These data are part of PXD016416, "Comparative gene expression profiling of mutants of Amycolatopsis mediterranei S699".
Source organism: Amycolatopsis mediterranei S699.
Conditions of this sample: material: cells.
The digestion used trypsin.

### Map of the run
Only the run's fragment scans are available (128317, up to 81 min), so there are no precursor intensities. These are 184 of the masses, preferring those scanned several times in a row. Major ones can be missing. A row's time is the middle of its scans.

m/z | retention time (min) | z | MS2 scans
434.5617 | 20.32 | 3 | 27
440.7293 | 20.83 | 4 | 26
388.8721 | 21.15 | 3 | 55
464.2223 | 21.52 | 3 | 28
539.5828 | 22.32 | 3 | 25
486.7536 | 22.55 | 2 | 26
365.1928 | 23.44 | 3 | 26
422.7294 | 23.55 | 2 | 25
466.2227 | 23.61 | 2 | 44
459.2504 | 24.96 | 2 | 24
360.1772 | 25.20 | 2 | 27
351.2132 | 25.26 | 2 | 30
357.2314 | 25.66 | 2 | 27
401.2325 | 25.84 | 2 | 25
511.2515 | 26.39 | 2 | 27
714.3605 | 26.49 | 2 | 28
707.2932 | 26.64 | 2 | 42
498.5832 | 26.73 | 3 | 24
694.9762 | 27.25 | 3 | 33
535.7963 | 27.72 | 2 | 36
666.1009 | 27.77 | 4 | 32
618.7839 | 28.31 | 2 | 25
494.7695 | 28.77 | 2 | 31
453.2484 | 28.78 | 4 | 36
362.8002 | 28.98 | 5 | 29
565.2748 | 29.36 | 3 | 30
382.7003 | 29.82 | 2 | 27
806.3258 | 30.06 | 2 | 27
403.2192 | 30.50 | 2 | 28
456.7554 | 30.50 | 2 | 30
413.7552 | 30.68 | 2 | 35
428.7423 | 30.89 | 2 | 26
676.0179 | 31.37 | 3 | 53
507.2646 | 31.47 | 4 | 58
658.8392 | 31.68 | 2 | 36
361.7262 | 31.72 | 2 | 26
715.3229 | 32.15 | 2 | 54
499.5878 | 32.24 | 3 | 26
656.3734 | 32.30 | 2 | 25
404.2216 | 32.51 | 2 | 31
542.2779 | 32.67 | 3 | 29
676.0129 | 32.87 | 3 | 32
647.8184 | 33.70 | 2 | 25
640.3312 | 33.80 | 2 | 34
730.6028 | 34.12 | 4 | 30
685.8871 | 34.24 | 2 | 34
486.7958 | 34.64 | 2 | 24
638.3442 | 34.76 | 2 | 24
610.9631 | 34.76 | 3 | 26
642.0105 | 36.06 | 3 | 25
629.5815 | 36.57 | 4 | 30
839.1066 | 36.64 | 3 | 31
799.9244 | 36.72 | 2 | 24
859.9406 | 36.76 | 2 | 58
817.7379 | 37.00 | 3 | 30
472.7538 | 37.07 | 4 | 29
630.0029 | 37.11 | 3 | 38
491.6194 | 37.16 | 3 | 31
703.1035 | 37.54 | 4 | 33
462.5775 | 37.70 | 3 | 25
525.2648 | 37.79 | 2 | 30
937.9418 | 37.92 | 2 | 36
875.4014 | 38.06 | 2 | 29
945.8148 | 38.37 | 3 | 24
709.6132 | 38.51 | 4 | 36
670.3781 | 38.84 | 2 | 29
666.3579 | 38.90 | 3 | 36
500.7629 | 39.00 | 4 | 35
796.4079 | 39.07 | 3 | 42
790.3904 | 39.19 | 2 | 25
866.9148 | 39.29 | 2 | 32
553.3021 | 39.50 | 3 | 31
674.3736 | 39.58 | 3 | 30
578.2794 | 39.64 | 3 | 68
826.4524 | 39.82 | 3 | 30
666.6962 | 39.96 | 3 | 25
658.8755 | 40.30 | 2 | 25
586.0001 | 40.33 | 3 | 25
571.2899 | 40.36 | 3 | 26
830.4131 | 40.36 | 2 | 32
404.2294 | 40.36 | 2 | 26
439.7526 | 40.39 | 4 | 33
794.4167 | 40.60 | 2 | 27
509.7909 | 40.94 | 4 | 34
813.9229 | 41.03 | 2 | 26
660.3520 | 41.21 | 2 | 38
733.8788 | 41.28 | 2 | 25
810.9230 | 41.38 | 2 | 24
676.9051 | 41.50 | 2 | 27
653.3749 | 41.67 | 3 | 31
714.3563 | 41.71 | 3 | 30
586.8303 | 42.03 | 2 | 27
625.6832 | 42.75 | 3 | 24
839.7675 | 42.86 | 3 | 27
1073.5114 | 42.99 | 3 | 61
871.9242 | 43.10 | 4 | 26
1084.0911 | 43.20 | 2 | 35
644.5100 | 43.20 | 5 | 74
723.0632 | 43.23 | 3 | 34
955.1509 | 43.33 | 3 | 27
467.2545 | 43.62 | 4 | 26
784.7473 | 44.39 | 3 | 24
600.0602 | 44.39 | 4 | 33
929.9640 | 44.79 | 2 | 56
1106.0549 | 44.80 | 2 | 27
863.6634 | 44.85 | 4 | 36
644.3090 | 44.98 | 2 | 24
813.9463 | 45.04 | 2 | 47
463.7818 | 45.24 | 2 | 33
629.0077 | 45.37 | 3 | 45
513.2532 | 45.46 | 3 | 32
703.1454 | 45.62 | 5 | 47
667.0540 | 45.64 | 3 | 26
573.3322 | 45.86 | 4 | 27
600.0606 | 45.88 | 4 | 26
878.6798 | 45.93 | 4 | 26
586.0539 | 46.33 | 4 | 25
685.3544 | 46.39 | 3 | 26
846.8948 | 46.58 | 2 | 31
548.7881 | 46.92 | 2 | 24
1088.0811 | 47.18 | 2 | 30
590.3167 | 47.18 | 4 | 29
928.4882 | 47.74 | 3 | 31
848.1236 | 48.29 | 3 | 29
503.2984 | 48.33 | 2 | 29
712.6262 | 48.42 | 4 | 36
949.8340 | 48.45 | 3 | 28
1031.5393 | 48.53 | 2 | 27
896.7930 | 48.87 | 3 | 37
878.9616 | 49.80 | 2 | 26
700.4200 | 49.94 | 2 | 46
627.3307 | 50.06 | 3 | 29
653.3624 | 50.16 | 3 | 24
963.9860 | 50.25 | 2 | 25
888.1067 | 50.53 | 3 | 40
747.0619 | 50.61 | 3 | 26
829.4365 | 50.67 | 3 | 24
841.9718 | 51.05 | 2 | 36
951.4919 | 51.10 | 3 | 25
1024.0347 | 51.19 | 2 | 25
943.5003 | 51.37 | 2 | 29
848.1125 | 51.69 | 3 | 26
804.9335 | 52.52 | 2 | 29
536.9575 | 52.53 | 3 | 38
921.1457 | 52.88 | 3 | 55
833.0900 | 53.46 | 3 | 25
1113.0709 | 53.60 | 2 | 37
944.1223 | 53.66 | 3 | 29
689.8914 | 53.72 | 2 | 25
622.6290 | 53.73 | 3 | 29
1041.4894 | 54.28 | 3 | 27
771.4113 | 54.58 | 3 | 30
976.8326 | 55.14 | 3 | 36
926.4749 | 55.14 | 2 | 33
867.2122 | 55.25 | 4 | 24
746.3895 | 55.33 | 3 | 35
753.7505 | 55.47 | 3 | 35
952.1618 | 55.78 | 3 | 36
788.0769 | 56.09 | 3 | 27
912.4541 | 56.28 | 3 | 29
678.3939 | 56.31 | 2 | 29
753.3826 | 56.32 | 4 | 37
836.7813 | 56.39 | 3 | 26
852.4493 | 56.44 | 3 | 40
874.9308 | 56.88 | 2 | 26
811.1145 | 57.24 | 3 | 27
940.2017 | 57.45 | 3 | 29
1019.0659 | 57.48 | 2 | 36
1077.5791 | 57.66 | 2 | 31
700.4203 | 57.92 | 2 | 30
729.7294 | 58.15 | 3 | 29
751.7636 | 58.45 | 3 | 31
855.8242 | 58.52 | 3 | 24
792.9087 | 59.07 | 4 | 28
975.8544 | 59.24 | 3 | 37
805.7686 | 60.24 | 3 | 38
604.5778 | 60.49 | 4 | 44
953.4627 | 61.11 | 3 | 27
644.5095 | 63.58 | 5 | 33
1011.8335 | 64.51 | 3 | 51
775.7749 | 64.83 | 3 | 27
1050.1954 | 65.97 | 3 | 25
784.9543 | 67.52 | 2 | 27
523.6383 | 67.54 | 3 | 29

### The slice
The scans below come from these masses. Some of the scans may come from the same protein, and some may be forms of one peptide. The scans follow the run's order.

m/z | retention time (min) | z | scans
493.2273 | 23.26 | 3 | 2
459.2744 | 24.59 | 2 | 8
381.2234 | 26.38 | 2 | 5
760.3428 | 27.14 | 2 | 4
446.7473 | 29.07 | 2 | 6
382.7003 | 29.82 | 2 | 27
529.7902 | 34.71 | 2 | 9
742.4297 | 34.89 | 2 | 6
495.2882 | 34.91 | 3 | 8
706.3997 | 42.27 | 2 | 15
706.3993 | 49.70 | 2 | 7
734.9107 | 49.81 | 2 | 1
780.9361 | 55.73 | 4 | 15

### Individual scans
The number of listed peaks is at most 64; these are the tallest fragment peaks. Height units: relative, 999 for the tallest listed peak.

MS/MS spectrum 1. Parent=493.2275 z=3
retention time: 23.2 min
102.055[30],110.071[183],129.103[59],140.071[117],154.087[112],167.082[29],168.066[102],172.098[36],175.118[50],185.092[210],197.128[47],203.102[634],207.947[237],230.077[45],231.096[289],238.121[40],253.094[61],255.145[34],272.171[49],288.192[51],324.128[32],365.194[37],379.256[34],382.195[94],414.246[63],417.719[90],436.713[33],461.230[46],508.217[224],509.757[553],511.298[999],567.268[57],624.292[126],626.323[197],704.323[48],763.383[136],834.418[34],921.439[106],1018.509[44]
Proposed peptide: TENDPSAHDPAAPR
Estimated probability: 0.99
Runners-up: none found
From: Serine protease PepD (RAM_42775, A0A9R0P622)
Fragment assignments: 175.118 is y1 +R; 272.171 is y2 +P; 414.246 is y4 +AA; 511.298 is y5 +P; 626.323 is y6 +D; 763.383 is y7 +H; 382.195 is y7²⁺; 834.418 is y8 +A; 417.719 is y8²⁺; 461.230 is y9²⁺ +S; 1018.509 is y10 +P; 509.757 is y10²⁺; 567.268 is y11²⁺ +D; 624.292 is y12²⁺ +N; 231.096 is b2 +TE; 255.145 is y2-NH3; 203.102 is a2; 167.082 is internal-PS-H2O; 185.092 is internal-PS; 230.077 is internal-ND; 253.094 is internal-HD; 324.128 is internal-AHD; 508.217 is internal-PSAHD; 102.055 is immonium E; 110.071 is immonium H

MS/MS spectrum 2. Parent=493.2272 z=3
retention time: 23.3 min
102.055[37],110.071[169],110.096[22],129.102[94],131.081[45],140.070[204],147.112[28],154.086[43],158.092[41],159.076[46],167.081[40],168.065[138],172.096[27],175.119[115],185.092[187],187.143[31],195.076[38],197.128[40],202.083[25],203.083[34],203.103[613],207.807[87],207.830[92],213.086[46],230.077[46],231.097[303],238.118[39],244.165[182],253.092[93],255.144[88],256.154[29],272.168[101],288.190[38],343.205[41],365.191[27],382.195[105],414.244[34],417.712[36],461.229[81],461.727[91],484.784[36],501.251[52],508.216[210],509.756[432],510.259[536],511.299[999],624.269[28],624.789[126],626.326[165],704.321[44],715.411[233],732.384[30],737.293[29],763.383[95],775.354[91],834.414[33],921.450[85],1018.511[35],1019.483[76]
Same precursor as scan 1 and at about the same time. The peaks in common include scan 1's y6, y7, y7²⁺, y8, y8²⁺, y9²⁺, y10 and y10²⁺.
Proposed peptide: TENDPSAHDPAAPR
Estimated probability: 0.99
Runners-up: none found
From: Serine protease PepD (RAM_42775, A0A9R0P622)
Fragment assignments: 175.119 is y1 +R; 272.168 is y2 +P; 343.205 is y3 +A; 414.244 is y4 +A; 511.299 is y5 +P; 256.154 is y5²⁺; 626.326 is y6 +D; 763.383 is y7 +H; 382.195 is y7²⁺; 834.414 is y8 +A; 417.712 is y8²⁺; 921.450 is y9 +S; 461.229 is y9²⁺; 1018.511 is y10 +P; 509.756 is y10²⁺; 231.097 is b2 +TE; 158.092 is y1-NH3; 255.144 is y2-NH3; 501.251 is y10-NH3²⁺; 213.086 is b2-H2O; 203.103 is a2; 131.081 is internal-SA-CO; 159.076 is internal-SA; 167.081 is internal-PS-H2O; 185.092 is internal-PS; 202.083 is internal-ND-CO; 230.077 is internal-ND; 253.092 is internal-HD; 508.216 is internal-PSAHD; 102.055 is immonium E; 110.071 is immonium H; 461.727 is y9²⁺+i; 510.259 is y10²⁺+i

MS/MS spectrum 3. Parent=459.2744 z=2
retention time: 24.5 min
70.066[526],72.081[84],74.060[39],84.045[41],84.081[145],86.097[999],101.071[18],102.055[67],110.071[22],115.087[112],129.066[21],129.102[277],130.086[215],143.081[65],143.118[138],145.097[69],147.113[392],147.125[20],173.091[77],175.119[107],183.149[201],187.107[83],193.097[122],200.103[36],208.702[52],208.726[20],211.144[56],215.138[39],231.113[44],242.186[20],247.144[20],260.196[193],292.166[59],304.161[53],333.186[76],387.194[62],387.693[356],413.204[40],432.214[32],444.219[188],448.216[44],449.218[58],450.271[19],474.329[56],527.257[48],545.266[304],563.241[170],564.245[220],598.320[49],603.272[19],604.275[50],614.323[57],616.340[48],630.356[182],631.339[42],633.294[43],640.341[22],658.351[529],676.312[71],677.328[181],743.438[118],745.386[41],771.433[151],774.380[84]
Proposed peptide: RTADTIIK
Estimated probability: 0.95
Runners-up: none found
From: Serine protease PepD (RAM_42775, A0A9R0P622)
Fragment assignments: 147.113 is y1 +K; 260.196 is y2 +I; 474.329 is y4 +TI; 444.219 is b4; 545.266 is b5 +T; 658.351 is b6 +I; 771.433 is b7 +I; 129.102 is y1-H2O; 130.086 is y1-NH3; 242.186 is y2-H2O; 527.257 is b5-H2O; 640.341 is b6-H2O; 630.356 is a6; 743.438 is a7; 450.271 is precursor-H2O²⁺; 145.097 is internal-TA-CO; 173.091 is internal-TA; 215.138 is internal-TI; 74.060 is immonium T; 84.081 is immonium K-NH3; 86.097 is immonium L/I

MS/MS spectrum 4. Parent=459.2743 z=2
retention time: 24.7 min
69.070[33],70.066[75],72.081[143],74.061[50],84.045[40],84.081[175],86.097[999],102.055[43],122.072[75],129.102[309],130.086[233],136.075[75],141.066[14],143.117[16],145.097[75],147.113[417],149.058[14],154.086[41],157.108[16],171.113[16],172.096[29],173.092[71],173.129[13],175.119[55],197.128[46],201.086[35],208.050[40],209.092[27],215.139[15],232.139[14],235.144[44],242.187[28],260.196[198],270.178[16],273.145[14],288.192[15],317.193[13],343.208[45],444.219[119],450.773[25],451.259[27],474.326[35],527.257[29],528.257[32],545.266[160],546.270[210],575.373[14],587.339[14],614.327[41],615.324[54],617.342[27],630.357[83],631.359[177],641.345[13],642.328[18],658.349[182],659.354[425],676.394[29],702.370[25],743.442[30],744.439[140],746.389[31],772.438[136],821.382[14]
Same precursor as scan 3 and at about the same time. The peaks in common include scan 3's b4, b5, b6, y1, y2 and y4.
Proposed peptide: RTADTIIK
Estimated probability: 0.98
Runners-up: none found
From: Serine protease PepD (RAM_42775, A0A9R0P622)
Fragment assignments: 147.113 is y1 +K; 260.196 is y2 +I; 474.326 is y4 +TI; 444.219 is b4; 545.266 is b5 +T; 658.349 is b6 +I; 129.102 is y1-H2O; 130.086 is y1-NH3; 242.187 is y2-H2O; 527.257 is b5-H2O; 630.357 is a6; 145.097 is internal-TA-CO; 173.092 is internal-TA; 197.128 is internal-TI-H2O; 215.139 is internal-TI; 74.061 is immonium T; 84.081 is immonium K-NH3; 86.097 is immonium L/I

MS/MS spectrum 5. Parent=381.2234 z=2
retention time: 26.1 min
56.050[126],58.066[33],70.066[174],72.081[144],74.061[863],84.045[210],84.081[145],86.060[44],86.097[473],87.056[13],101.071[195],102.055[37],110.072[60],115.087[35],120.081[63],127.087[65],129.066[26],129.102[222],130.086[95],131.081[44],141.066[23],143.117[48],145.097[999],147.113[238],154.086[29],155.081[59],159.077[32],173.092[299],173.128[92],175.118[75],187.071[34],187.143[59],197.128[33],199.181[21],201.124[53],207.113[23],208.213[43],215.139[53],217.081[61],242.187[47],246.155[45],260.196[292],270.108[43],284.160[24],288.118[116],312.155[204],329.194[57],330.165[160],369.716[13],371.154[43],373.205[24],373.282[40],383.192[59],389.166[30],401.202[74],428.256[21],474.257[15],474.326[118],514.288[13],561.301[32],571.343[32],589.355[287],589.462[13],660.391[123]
Relative to scan 4, this peptide measures about 156.10 Da lighter. Shared peaks include that scan's y1, y2 and y4. Moved by the same mass: that scan's b4 to 288.118 (b3 here), b5 to 389.166 (b4 here).
Proposed peptide: TADTIIK
Estimated probability: 0.99
Runners-up: none found
From: Serine protease PepD (RAM_42775, A0A9R0P622)
Fragment assignments: 147.113 is y1 +K; 260.196 is y2 +I; 373.282 is y3 +I; 474.326 is y4 +T; 589.355 is y5 +D; 660.391 is y6 +A; 173.092 is b2 +TA; 288.118 is b3 +D; 389.166 is b4 +T; 129.102 is y1-H2O; 130.086 is y1-NH3; 242.187 is y2-H2O; 571.343 is y5-H2O; 155.081 is b2-H2O; 270.108 is b3-H2O; 371.154 is b4-H2O; 74.061 is a1; 145.097 is a2; 159.077 is internal-AD-CO; 187.071 is internal-AD; 187.143 is internal-TI-CO; 197.128 is internal-TI-H2O; 215.139 is internal-TI; 217.081 is internal-DT; 312.155 is internal-DTI-H2O; 330.165 is internal-DTI; 401.202 is internal-ADTI; 84.081 is immonium K-NH3; 86.097 is immonium L/I

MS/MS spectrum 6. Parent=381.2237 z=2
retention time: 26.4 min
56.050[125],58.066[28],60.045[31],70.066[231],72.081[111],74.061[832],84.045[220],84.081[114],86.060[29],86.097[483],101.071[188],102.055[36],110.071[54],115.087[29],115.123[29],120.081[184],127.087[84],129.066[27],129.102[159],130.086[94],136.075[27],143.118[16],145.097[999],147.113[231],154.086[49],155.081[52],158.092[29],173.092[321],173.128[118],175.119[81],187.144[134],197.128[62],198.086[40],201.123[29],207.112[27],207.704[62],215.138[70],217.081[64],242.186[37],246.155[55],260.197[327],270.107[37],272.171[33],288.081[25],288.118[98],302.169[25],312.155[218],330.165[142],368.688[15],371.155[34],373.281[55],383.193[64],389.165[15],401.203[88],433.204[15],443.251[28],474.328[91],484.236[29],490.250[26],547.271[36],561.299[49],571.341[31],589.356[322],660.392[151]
The same precursor as scan 5 and at about the same time. The peaks in common include that scan's b3, b4, y1, y2, y3, y4, y5 and y6.
Proposed peptide: TADTIIK
Estimated probability: 0.99
Runners-up: none found
From: Serine protease PepD (RAM_42775, A0A9R0P622)
Fragment assignments: 147.113 is y1 +K; 260.197 is y2 +I; 373.281 is y3 +I; 474.328 is y4 +T; 589.356 is y5 +D; 660.392 is y6 +A; 173.092 is b2 +TA; 288.118 is b3 +D; 389.165 is b4 +T; 129.102 is y1-H2O; 130.086 is y1-NH3; 242.186 is y2-H2O; 571.341 is y5-H2O; 155.081 is b2-H2O; 270.107 is b3-H2O; 371.155 is b4-H2O; 484.236 is b5-H2O; 74.061 is a1; 145.097 is a2; 187.144 is internal-TI-CO; 197.128 is internal-TI-H2O; 215.138 is internal-TI; 217.081 is internal-DT; 312.155 is internal-DTI-H2O; 330.165 is internal-DTI; 401.203 is internal-ADTI; 443.251 is internal-DTII; 84.081 is immonium K-NH3; 86.097 is immonium L/I

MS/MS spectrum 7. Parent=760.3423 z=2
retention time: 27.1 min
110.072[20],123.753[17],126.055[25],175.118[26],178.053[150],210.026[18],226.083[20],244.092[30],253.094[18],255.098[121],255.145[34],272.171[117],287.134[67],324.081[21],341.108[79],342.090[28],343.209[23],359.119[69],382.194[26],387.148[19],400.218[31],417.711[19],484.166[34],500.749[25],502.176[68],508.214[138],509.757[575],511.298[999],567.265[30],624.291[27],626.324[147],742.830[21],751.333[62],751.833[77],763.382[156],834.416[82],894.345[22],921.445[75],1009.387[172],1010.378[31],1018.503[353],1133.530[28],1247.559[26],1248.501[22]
Relative to scan 1, the neutral mass is about 42.01 Da heavier. The peaks in common include scan 1's y7, y7²⁺, y8, y8²⁺, y10, y10²⁺, y11²⁺ and y12²⁺.
Proposed peptide: (+42.01)-TENDPSAHDPAAPR
Estimated probability: 0.99
Runners-up: none found
From: Serine protease PepD (RAM_42775, A0A9R0P622)
Fragment assignments: 175.118 is y1 +R; 272.171 is y2 +P; 343.209 is y3 +A; 511.298 is y5 +PA; 626.324 is y6 +D; 763.382 is y7 +H; 382.194 is y7²⁺; 834.416 is y8 +A; 417.711 is y8²⁺; 921.445 is y9 +S; 1018.503 is y10 +P; 509.757 is y10²⁺; 1133.530 is y11 +D; 567.265 is y11²⁺; 1247.559 is y12 +N; 624.291 is y12²⁺; 387.148 is b3 +(+42.01)-TEN; 502.176 is b4 +D; 894.345 is b8; 1009.387 is b9 +D; 1248.501 is b12 +PAA; 255.145 is y2-NH3; 500.749 is y10-H2O²⁺; 255.098 is b2-H2O; 484.166 is b4-H2O; 751.333 is precursor-H2O²⁺; 751.833 is precursor-NH3²⁺; 226.083 is internal-EN-H2O; 244.092 is internal-EN; 253.094 is internal-HD; 341.108 is internal-END-H2O; 359.119 is internal-END; 508.214 is internal-PSAHD; 110.072 is immonium H

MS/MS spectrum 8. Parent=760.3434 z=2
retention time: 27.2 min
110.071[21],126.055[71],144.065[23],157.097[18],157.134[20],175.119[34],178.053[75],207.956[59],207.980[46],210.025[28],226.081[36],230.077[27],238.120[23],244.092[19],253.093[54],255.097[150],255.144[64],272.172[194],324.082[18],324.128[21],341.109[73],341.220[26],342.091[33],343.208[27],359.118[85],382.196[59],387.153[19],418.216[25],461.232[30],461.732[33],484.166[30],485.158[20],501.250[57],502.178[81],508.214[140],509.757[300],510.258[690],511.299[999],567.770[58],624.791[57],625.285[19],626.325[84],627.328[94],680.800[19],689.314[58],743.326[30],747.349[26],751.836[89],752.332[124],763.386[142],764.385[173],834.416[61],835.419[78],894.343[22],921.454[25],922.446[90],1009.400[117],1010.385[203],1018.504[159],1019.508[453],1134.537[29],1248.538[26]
The same precursor as scan 7 and at about the same time. Recurring here: scan 7's y5, y6, y7, y7²⁺, y8, y9, y10 and y10²⁺.
Proposed peptide: (+42.01)-TENDPSAHDPAAPR
Estimated probability: 0.99
Runners-up: none found
From: Serine protease PepD (RAM_42775, A0A9R0P622)
Fragment assignments: 175.119 is y1 +R; 272.172 is y2 +P; 343.208 is y3 +A; 511.299 is y5 +PA; 626.325 is y6 +D; 763.386 is y7 +H; 382.196 is y7²⁺; 834.416 is y8 +A; 921.454 is y9 +S; 461.232 is y9²⁺; 1018.504 is y10 +P; 509.757 is y10²⁺; 144.065 is b1 +(+42.01)-T; 387.153 is b3 +EN; 502.178 is b4 +D; 255.144 is y2-NH3; 255.097 is b2-H2O; 484.166 is b4-H2O; 751.836 is precursor-NH3²⁺; 226.081 is internal-EN-H2O; 230.077 is internal-ND; 244.092 is internal-EN; 253.093 is internal-HD; 324.128 is internal-AHD; 341.109 is internal-END-H2O; 359.118 is internal-END; 508.214 is internal-PSAHD; 110.071 is immonium H; 461.732 is y9²⁺+i; 752.332 is precursor-NH3²⁺+i

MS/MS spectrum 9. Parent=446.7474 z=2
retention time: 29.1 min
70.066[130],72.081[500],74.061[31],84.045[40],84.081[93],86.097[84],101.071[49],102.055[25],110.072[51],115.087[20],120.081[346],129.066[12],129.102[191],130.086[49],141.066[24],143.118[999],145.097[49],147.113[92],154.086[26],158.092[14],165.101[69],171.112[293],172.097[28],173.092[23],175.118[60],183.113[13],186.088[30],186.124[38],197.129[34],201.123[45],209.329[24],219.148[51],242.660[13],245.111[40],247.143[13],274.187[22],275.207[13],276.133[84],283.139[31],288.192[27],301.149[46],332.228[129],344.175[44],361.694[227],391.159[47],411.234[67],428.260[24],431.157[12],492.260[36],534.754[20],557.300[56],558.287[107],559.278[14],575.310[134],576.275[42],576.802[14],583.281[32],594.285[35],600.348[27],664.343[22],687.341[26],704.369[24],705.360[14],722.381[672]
Proposed peptide: AVFQDGKK
Estimated probability: 0.99
Runners-up: none found
From: Serine protease PepD (RAM_42775, A0A9R0P622)
Fragment assignments: 147.113 is y1 +K; 275.207 is y2 +K; 332.228 is y3 +G; 575.310 is y5 +QD; 722.381 is y6 +F; 361.694 is y6²⁺; 171.112 is b2 +AV; 129.102 is y1-H2O; 130.086 is y1-NH3; 557.300 is y5-H2O; 558.287 is y5-NH3; 704.369 is y6-H2O; 705.360 is y6-NH3; 143.118 is a2; 186.124 is internal-GK; 219.148 is internal-VF-CO; 247.143 is internal-VF; 276.133 is internal-FQ; 301.149 is internal-DGK; 391.159 is internal-FQD; 72.081 is immonium V; 84.045 is immonium Q-NH3; 84.081 is immonium K-NH3; 101.071 is immonium Q; 120.081 is immonium F

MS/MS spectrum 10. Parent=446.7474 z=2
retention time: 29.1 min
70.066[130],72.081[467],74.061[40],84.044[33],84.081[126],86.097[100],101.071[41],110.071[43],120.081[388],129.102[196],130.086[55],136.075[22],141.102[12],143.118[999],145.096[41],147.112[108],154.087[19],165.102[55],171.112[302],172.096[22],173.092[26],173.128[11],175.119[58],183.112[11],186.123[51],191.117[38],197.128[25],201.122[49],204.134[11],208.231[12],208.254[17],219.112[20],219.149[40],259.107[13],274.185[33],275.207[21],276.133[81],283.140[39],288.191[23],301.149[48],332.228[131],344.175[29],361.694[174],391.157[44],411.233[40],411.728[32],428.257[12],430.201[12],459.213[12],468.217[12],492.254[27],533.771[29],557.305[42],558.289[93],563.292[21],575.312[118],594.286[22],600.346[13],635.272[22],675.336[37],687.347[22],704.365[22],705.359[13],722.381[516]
The same precursor as scan 9 and at about the same time. Shared peaks include that scan's b2, y1, y2, y3, y5, y6 and y6²⁺.
Proposed peptide: AVFQDGKK
Estimated probability: 0.99
Runners-up: none found
From: Serine protease PepD (RAM_42775, A0A9R0P622)
Fragment assignments: 147.112 is y1 +K; 275.207 is y2 +K; 332.228 is y3 +G; 575.312 is y5 +QD; 722.381 is y6 +F; 361.694 is y6²⁺; 411.233 is y7²⁺ +V; 171.112 is b2 +AV; 129.102 is y1-H2O; 130.086 is y1-NH3; 557.305 is y5-H2O; 558.289 is y5-NH3; 704.365 is y6-H2O; 705.359 is y6-NH3; 143.118 is a2; 186.123 is internal-GK; 276.133 is internal-FQ; 301.149 is internal-DGK; 391.157 is internal-FQD; 72.081 is immonium V; 84.044 is immonium Q-NH3; 84.081 is immonium K-NH3; 101.071 is immonium Q; 120.081 is immonium F

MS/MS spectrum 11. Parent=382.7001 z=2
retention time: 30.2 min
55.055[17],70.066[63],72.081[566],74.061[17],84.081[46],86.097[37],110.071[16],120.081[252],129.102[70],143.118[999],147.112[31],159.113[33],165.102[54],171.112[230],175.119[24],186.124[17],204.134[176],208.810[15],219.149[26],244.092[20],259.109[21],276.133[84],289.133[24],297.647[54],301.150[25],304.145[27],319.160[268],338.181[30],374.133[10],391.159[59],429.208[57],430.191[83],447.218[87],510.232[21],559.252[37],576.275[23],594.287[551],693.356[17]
Against scan 9, the neutral mass is about 128.09 Da lighter. The peaks in common include that scan's b2 and y1. Moved by the same mass, divided by the ion's charge: scan 9's y3 to 204.134 (y2 here), y5 to 447.218 (y4 here), y6 to 594.287 (y5 here), y6²⁺ to 297.647 (y5²⁺ here).
Proposed peptide: AVFQDGK
Estimated probability: 0.99
Runners-up: none found
From: Serine protease PepD (RAM_42775, A0A9R0P622)
Fragment assignments: 147.112 is y1 +K; 204.134 is y2 +G; 319.160 is y3 +D; 447.218 is y4 +Q; 594.287 is y5 +F; 297.647 is y5²⁺; 693.356 is y6 +V; 171.112 is b2 +AV; 129.102 is y1-H2O; 186.124 is y2-H2O; 301.150 is y3-H2O; 430.191 is y4-NH3; 576.275 is y5-H2O; 289.133 is y5-NH3²⁺; 429.208 is b4-NH3; 143.118 is a2; 244.092 is internal-QD; 276.133 is internal-FQ; 391.159 is internal-FQD; 72.081 is immonium V; 84.081 is immonium K-NH3; 120.081 is immonium F

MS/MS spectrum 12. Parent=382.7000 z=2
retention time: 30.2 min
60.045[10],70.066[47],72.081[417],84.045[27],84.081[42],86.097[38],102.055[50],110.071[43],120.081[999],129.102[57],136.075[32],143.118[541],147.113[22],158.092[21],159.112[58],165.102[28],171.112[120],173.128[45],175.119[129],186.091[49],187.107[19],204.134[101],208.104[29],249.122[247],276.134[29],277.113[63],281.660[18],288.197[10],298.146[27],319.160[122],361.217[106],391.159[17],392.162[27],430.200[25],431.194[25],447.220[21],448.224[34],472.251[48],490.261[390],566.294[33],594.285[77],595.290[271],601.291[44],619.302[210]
The same precursor as scan 11 and at about the same time. Recurring here: scan 11's b2, y1, y2, y3, y4 and y5.
Proposed peptide: AVFQDGK
Estimated probability: 0.99
Runners-up: none found
From: Serine protease PepD (RAM_42775, A0A9R0P622)
Fragment assignments: 147.113 is y1 +K; 204.134 is y2 +G; 319.160 is y3 +D; 447.220 is y4 +Q; 594.285 is y5 +F; 171.112 is b2 +AV; 129.102 is y1-H2O; 187.107 is y2-NH3; 143.118 is a2; 276.134 is internal-FQ; 391.159 is internal-FQD; 72.081 is immonium V; 84.045 is immonium Q-NH3; 84.081 is immonium K-NH3; 120.081 is immonium F

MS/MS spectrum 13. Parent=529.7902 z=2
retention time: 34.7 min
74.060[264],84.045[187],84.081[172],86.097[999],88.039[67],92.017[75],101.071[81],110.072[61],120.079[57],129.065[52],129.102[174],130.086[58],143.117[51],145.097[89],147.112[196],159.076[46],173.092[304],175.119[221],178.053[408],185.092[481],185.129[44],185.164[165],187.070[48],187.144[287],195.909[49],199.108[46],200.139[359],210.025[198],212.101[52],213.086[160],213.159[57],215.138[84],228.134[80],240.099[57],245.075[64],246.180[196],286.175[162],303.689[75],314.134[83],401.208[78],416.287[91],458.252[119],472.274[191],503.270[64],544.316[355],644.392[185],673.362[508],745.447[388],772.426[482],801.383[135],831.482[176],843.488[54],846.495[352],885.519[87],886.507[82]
Proposed peptide: DPTTDIAVVK
Estimated probability: 0.99
Runners-up: none found
From: Serine protease PepD (RAM_42775, A0A9R0P622)
Fragment assignments: 147.112 is y1 +K; 246.180 is y2 +V; 416.287 is y4 +AV; 644.392 is y6 +DI; 745.447 is y7 +T; 846.495 is y8 +T; 472.274 is y9²⁺ +P; 213.086 is b2 +DP; 314.134 is b3 +T; 129.102 is y1-H2O; 130.086 is y1-NH3; 88.039 is a1; 185.092 is a2; 74.060 is immonium T; 84.081 is immonium K-NH3; 86.097 is immonium L/I
Likely interfering peptide: TAIVEGLAQR/2 at m/z 529.30, with 173.092 is b2; 175.119 is y1; 286.175 is b3; 544.316 is y5; 673.362 is y6; 772.426 is y7

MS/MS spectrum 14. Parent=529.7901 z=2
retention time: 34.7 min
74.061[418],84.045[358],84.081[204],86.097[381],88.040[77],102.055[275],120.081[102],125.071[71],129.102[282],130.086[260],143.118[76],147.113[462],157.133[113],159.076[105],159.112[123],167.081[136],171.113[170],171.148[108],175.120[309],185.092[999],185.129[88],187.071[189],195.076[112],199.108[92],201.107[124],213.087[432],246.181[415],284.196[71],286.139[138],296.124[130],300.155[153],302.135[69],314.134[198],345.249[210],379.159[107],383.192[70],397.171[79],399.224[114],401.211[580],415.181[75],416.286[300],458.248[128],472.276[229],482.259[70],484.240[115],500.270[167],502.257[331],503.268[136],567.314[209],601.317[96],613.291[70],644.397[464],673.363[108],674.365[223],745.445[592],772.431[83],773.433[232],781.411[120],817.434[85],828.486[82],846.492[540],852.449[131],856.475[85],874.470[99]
The same precursor as scan 13 and at about the same time. Recurring here: that scan's b3, y1, y2, y4, y6, y7, y8 and y9²⁺.
Proposed peptide: DPTTDIAVVK
Estimated probability: 0.99
Runners-up: none found
From: Serine protease PepD (RAM_42775, A0A9R0P622)
Fragment assignments: 147.113 is y1 +K; 246.181 is y2 +V; 345.249 is y3 +V; 416.286 is y4 +A; 644.397 is y6 +DI; 745.445 is y7 +T; 846.492 is y8 +T; 472.276 is y9²⁺ +P; 213.087 is b2 +DP; 314.134 is b3 +T; 415.181 is b4 +T; 129.102 is y1-H2O; 130.086 is y1-NH3; 828.486 is y8-H2O; 195.076 is b2-H2O; 296.124 is b3-H2O; 397.171 is b4-H2O; 88.040 is a1; 185.092 is a2; 286.139 is a3; 143.118 is internal-AV-CO; 157.133 is internal-IA-CO; 171.113 is internal-AV; 185.129 is internal-IA; 199.108 is internal-PT; 284.196 is internal-IAV; 300.155 is internal-PTT; 399.224 is internal-DIAV; 74.061 is immonium T; 84.081 is immonium K-NH3; 86.097 is immonium L/I

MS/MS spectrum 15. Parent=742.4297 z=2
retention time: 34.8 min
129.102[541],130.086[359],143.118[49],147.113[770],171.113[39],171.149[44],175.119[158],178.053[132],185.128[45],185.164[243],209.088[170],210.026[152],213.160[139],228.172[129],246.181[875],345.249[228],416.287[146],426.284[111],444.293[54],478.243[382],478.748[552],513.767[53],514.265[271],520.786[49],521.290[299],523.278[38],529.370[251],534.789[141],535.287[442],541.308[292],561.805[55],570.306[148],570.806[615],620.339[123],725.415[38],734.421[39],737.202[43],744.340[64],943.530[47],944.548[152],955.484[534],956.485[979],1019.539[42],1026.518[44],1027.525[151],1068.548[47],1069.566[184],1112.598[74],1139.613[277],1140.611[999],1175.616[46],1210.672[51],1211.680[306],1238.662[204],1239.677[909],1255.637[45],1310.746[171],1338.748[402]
Compared with scan 13, the neutral mass is about 425.28 Da heavier. The peaks in common include scan 13's y1, y2 and y4.
Proposed peptide: IVGRDPTTDIAVVK
Estimated probability: 0.99
Runners-up: none found
From: Serine protease PepD (RAM_42775, A0A9R0P622)
Fragment assignments: 147.113 is y1 +K; 246.181 is y2 +V; 345.249 is y3 +V; 416.287 is y4 +A; 529.370 is y5 +I; 213.160 is b2 +IV; 426.284 is b4 +GR; 541.308 is b5 +D; 955.484 is b9; 478.243 is b9²⁺; 534.789 is b10²⁺ +I; 1139.613 is b11 +A; 570.306 is b11²⁺; 1238.662 is b12 +V; 129.102 is y1-H2O; 130.086 is y1-NH3; 228.172 is y2-H2O; 520.786 is y10-H2O²⁺; 185.164 is a2; 1210.672 is a12

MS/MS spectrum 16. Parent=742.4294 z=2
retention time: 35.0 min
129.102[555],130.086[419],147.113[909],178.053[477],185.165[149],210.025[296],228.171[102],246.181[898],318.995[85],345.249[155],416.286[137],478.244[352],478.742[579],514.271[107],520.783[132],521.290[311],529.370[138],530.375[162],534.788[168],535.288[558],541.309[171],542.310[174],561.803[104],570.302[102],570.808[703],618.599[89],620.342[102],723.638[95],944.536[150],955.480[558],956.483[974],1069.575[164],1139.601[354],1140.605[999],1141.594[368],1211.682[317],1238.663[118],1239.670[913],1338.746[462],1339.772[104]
The same precursor as scan 15 and at about the same time. Recurring here: scan 15's b11, b11²⁺, b12, y1, y2, y3, y4 and y5.
Proposed peptide: IVGRDPTTDIAVVK
Estimated probability: 0.90
Runners-up: none found
From: Serine protease PepD (RAM_42775, A0A9R0P622)
Fragment assignments: 147.113 is y1 +K; 246.181 is y2 +V; 345.249 is y3 +V; 416.286 is y4 +A; 529.370 is y5 +I; 541.309 is b5; 955.480 is b9; 478.244 is b9²⁺; 534.788 is b10²⁺ +I; 1139.601 is b11 +A; 570.302 is b11²⁺; 1238.663 is b12 +V; 129.102 is y1-H2O; 130.086 is y1-NH3; 228.171 is y2-H2O; 520.783 is y10-H2O²⁺; 185.165 is a2

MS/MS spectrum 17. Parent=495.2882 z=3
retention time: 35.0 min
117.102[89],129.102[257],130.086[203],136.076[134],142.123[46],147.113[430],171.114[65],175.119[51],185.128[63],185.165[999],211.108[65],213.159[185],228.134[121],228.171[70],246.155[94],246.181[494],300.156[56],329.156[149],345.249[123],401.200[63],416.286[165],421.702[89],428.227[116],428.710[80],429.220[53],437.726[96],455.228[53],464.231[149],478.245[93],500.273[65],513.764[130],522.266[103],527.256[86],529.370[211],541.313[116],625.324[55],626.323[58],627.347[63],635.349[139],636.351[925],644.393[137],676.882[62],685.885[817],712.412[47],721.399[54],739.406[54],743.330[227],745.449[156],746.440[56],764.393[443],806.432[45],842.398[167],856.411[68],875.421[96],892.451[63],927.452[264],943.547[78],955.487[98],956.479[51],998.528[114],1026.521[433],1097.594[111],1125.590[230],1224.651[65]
The same neutral mass as scan 16, in a different charge state and at about the same time. Shared peaks include scan 16's b5, b9, b9²⁺, y1, y2, y3, y4 and y5.
Proposed peptide: IVGRDPTTDIAVVK
Estimated probability: 0.99
Runners-up: none found
From: Serine protease PepD (RAM_42775, A0A9R0P622)
Fragment assignments: 147.113 is y1 +K; 246.181 is y2 +V; 345.249 is y3 +V; 416.286 is y4 +A; 529.370 is y5 +I; 644.393 is y6 +D; 745.449 is y7 +T; 943.547 is y9 +PT; 636.351 is y12²⁺ +GRD; 685.885 is y13²⁺ +V; 213.159 is b2 +IV; 541.313 is b5 +GRD; 739.406 is b7 +PT; 955.487 is b9 +TD; 478.245 is b9²⁺; 129.102 is y1-H2O; 130.086 is y1-NH3; 228.171 is y2-H2O; 627.347 is y12-H2O²⁺; 676.882 is y13-H2O²⁺; 721.399 is b7-H2O; 185.165 is a2; 171.114 is internal-AV; 185.128 is internal-IA; 300.156 is internal-PTT; 329.156 is internal-GRD; 401.200 is internal-TDIA; 428.227 is internal-VGRD
Likely interfering peptide: VQELFEAR/2 at m/z 496.26, with 175.119 is y1; 228.134 is b2; 246.155 is y2; 522.266 is y4; 635.349 is y5; 764.393 is y6; 892.451 is y7

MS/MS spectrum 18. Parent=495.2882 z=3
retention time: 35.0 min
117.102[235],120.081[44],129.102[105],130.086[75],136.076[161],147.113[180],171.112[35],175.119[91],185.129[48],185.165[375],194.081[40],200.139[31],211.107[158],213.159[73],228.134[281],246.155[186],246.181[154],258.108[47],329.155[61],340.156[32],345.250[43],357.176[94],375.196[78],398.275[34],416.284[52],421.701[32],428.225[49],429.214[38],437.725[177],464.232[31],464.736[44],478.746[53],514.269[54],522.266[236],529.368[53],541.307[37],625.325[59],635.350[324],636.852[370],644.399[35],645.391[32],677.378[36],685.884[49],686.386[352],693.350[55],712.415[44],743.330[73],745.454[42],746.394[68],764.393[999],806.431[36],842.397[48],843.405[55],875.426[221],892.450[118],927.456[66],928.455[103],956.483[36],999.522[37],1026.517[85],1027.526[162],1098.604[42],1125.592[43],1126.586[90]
The same precursor as scan 17 and at about the same time. The peaks in common include scan 17's y1, y2, y3, y4, y5, y6, y7 and y13²⁺.
Proposed peptide: IVGRDPTTDIAVVK
Estimated probability: 0.99
Runners-up: none found
From: Serine protease PepD (RAM_42775, A0A9R0P622)
Fragment assignments: 147.113 is y1 +K; 246.181 is y2 +V; 345.250 is y3 +V; 416.284 is y4 +A; 529.368 is y5 +I; 644.399 is y6 +D; 745.454 is y7 +T; 685.884 is y13²⁺; 213.159 is b2 +IV; 541.307 is b5 +GRD; 129.102 is y1-H2O; 130.086 is y1-NH3; 398.275 is y4-H2O; 677.378 is y13-NH3²⁺; 185.165 is a2
Likely interfering peptide: VQELFEAR/2 at m/z 496.26, with 175.119 is y1; 228.134 is b2; 246.155 is y2; 357.176 is b3; 375.196 is y3; 522.266 is y4; 635.350 is y5; 764.393 is y6; 892.450 is y7

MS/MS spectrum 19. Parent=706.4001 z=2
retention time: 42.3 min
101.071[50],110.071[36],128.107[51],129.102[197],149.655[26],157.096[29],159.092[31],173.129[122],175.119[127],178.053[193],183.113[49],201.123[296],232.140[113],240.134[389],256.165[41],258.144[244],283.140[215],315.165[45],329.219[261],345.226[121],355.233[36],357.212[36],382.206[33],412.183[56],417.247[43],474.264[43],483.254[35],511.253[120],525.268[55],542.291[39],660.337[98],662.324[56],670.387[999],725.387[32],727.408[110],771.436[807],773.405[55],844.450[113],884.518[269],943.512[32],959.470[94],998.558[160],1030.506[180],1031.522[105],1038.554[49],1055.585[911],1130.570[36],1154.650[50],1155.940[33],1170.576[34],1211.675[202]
Proposed peptide: VTGVGNLTPVELGR
Estimated probability: 0.99
Runners-up: none found
From: Serine protease PepD (RAM_42775, A0A9R0P622)
Fragment assignments: 175.119 is y1 +R; 232.140 is y2 +G; 345.226 is y3 +L; 474.264 is y4 +E; 670.387 is y6 +PV; 771.436 is y7 +T; 884.518 is y8 +L; 998.558 is y9 +N; 1055.585 is y10 +G; 1154.650 is y11 +V; 1211.675 is y12 +G; 201.123 is b2 +VT; 258.144 is b3 +G; 357.212 is b4 +V; 1038.554 is y10-NH3; 183.113 is b2-H2O; 240.134 is b3-H2O; 511.253 is b6-NH3; 725.387 is b8-NH3; 173.129 is a2; 329.219 is a4; 129.102 is internal-GV-CO; 157.096 is internal-GV; 315.165 is internal-TGVG

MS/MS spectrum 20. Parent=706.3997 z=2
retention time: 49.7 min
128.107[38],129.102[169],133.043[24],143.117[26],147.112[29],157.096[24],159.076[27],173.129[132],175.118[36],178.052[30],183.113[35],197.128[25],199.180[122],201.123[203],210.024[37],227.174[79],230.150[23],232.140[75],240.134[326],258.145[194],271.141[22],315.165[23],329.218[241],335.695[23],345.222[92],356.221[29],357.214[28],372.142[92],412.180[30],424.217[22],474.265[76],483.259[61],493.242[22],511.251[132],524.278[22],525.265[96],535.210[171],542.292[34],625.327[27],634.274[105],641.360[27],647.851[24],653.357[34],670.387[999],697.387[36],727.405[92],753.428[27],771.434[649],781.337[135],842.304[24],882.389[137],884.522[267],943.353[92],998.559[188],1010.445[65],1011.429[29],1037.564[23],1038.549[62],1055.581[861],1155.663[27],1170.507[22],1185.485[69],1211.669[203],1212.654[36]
The same precursor as scan 19, but 7 min later. Recurring here: scan 19's y3, y4, y6, y7, y8, y9, y10 and y12.
Proposed peptide: VTGVGNLTPVELGR
Estimated probability: 0.99
Runners-up: none found
From: Serine protease PepD (RAM_42775, A0A9R0P622)
Fragment assignments: 175.118 is y1 +R; 232.140 is y2 +G; 345.222 is y3 +L; 474.265 is y4 +E; 670.387 is y6 +PV; 771.434 is y7 +T; 884.522 is y8 +L; 998.559 is y9 +N; 1055.581 is y10 +G; 1211.669 is y12 +GV; 201.123 is b2 +VT; 258.145 is b3 +G; 357.214 is b4 +V; 641.360 is b7 +GNL; 653.357 is y6-NH3; 753.428 is y7-H2O; 1037.564 is y10-H2O; 1038.549 is y10-NH3; 647.851 is y13-H2O²⁺; 183.113 is b2-H2O; 240.134 is b3-H2O; 511.251 is b6-NH3; 173.129 is a2; 230.150 is a3; 329.218 is a4; 697.387 is precursor-H2O²⁺; 129.102 is internal-GV-CO; 157.096 is internal-GV; 159.076 is internal-TG; 197.128 is internal-PV; 271.141 is internal-VGN; 315.165 is internal-TGVG

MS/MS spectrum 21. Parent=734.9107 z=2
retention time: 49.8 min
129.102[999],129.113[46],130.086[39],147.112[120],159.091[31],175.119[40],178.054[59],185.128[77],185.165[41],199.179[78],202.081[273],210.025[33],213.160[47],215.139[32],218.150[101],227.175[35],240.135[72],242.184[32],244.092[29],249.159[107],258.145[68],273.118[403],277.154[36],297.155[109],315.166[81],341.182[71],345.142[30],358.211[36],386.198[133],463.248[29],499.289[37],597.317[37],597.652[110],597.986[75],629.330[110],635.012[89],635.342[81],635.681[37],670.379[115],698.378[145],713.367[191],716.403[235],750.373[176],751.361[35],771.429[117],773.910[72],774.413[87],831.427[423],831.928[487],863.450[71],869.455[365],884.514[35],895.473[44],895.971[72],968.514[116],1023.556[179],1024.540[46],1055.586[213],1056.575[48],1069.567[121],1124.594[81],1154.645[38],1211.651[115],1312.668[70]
Against scan 19, the neutral mass is about 57.02 Da heavier. Shared peaks include that scan's y1, y6, y7, y8, y10, y11 and y12. Moved by the same mass: that scan's b2 to 258.145, b3 to 315.166.
Proposed peptide: (+57.02)-VTGVGNLTPVELGR
Estimated probability: 0.70
Runners-up: none found
From: Serine protease PepD (RAM_42775, A0A9R0P622), if the peptide is right
Fragment assignments: 175.119 is y1 +R; 670.379 is y6; 771.429 is y7 +T; 884.514 is y8 +L; 1055.586 is y10 +GN; 1154.645 is y11 +V; 1211.651 is y12 +G; 258.145 is b2 +(+57.02)-VT; 315.166 is b3 +G; 698.378 is b7; 1124.594 is b11; 240.135 is b2-H2O; 297.155 is b3-H2O; 129.102 is a1; 386.198 is internal-GNLT; 129.113 is immonium R

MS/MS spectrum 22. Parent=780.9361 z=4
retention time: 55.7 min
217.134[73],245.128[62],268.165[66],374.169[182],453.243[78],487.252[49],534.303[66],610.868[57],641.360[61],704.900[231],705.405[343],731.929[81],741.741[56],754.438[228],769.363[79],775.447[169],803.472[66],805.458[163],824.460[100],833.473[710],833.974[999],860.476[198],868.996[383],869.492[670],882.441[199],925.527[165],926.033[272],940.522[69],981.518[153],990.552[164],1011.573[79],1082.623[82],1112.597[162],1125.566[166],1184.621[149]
Proposed peptide: VGQSVVAIGSPFELAGTVTSGIVSSLHRPVR
Estimated probability: 0.90
Runners-up: none found
From: Serine protease PepD (RAM_42775, A0A9R0P622)
Fragment assignments: 610.868 is y11²⁺; 704.900 is y13²⁺ +TS; 833.473 is y16²⁺ +GTV; 868.996 is y17²⁺ +A; 925.527 is y18²⁺ +L; 741.741 is y21³⁺ +PFE; 641.360 is b7; 754.438 is b8 +I; 824.460 is y16-H2O²⁺; 860.476 is y17-NH3²⁺; 453.243 is b5-H2O; 374.169 is internal-PFE; 487.252 is internal-PFEL; 705.405 is y13²⁺+i; 833.974 is y16²⁺+i; 869.492 is y17²⁺+i; 926.033 is y18²⁺+i
Likely interfering peptide: DWRPDVIVSGVTSYSGPLLAAHLGVPYVR/4 at m/z 781.92, with 534.303 is y4; 769.363 is b6; 803.472 is y7; 882.441 is b7; 1011.573 is y9; 1125.566 is b10

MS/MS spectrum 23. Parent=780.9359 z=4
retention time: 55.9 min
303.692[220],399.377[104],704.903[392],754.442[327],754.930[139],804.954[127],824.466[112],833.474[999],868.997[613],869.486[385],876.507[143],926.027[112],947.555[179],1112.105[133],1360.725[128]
Same precursor as scan 22 and at about the same time. The peaks in common include that scan's b8, y13²⁺, y16²⁺ and y17²⁺.
Proposed peptide: VGQSVVAIGSPFELAGTVTSGIVSSLHRPVR
Estimated probability: 0.60
Runners-up: none found
From: Serine protease PepD (RAM_42775, A0A9R0P622), if the peptide is right
Fragment assignments: 704.903 is y13²⁺; 804.954 is y15²⁺ +TV; 833.474 is y16²⁺ +G; 868.997 is y17²⁺ +A; 1112.105 is y21²⁺; 754.442 is b8; 824.466 is y16-H2O²⁺

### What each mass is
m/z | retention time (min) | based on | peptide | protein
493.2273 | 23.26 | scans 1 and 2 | TENDPSAHDPAAPR | Serine protease PepD (A0A9R0P622)
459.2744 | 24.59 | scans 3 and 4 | RTADTIIK | Serine protease PepD (A0A9R0P622)
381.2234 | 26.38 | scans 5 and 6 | TADTIIK | Serine protease PepD (A0A9R0P622)
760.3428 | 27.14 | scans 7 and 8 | (+42.01)-TENDPSAHDPAAPR | Serine protease PepD (A0A9R0P622)
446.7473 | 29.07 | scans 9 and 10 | AVFQDGKK | Serine protease PepD (A0A9R0P622)
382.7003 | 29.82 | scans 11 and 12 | AVFQDGK | Serine protease PepD (A0A9R0P622)
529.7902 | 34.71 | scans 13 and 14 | DPTTDIAVVK | Serine protease PepD (A0A9R0P622)
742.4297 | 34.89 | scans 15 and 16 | IVGRDPTTDIAVVK | Serine protease PepD (A0A9R0P622)
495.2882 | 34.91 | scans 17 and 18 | IVGRDPTTDIAVVK | Serine protease PepD (A0A9R0P622)
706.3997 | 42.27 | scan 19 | VTGVGNLTPVELGR | Serine protease PepD (A0A9R0P622)
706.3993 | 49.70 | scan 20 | VTGVGNLTPVELGR | Serine protease PepD (A0A9R0P622)
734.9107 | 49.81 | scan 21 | (+57.02)-VTGVGNLTPVELGR (uncertain) | Serine protease PepD (A0A9R0P622), if the peptide is right
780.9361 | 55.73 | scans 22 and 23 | VGQSVVAIGSPFELAGTVTSGIVSSLHRPVR | Serine protease PepD (A0A9R0P622)

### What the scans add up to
- Scans 1, 2, 3, 4, 5, 6, 7, 8, 9, 10, 11, 12, 13, 14, 15, 16, 17, 18, 19, 20 and 22: 9 peptides of Serine protease PepD (RAM_42775, A0A9R0P622). These scans cover residues 2-15, 220-227, 232-259, 265-295 and 372-379 of its 471 residues. Scans 21 and 23 may belong here too.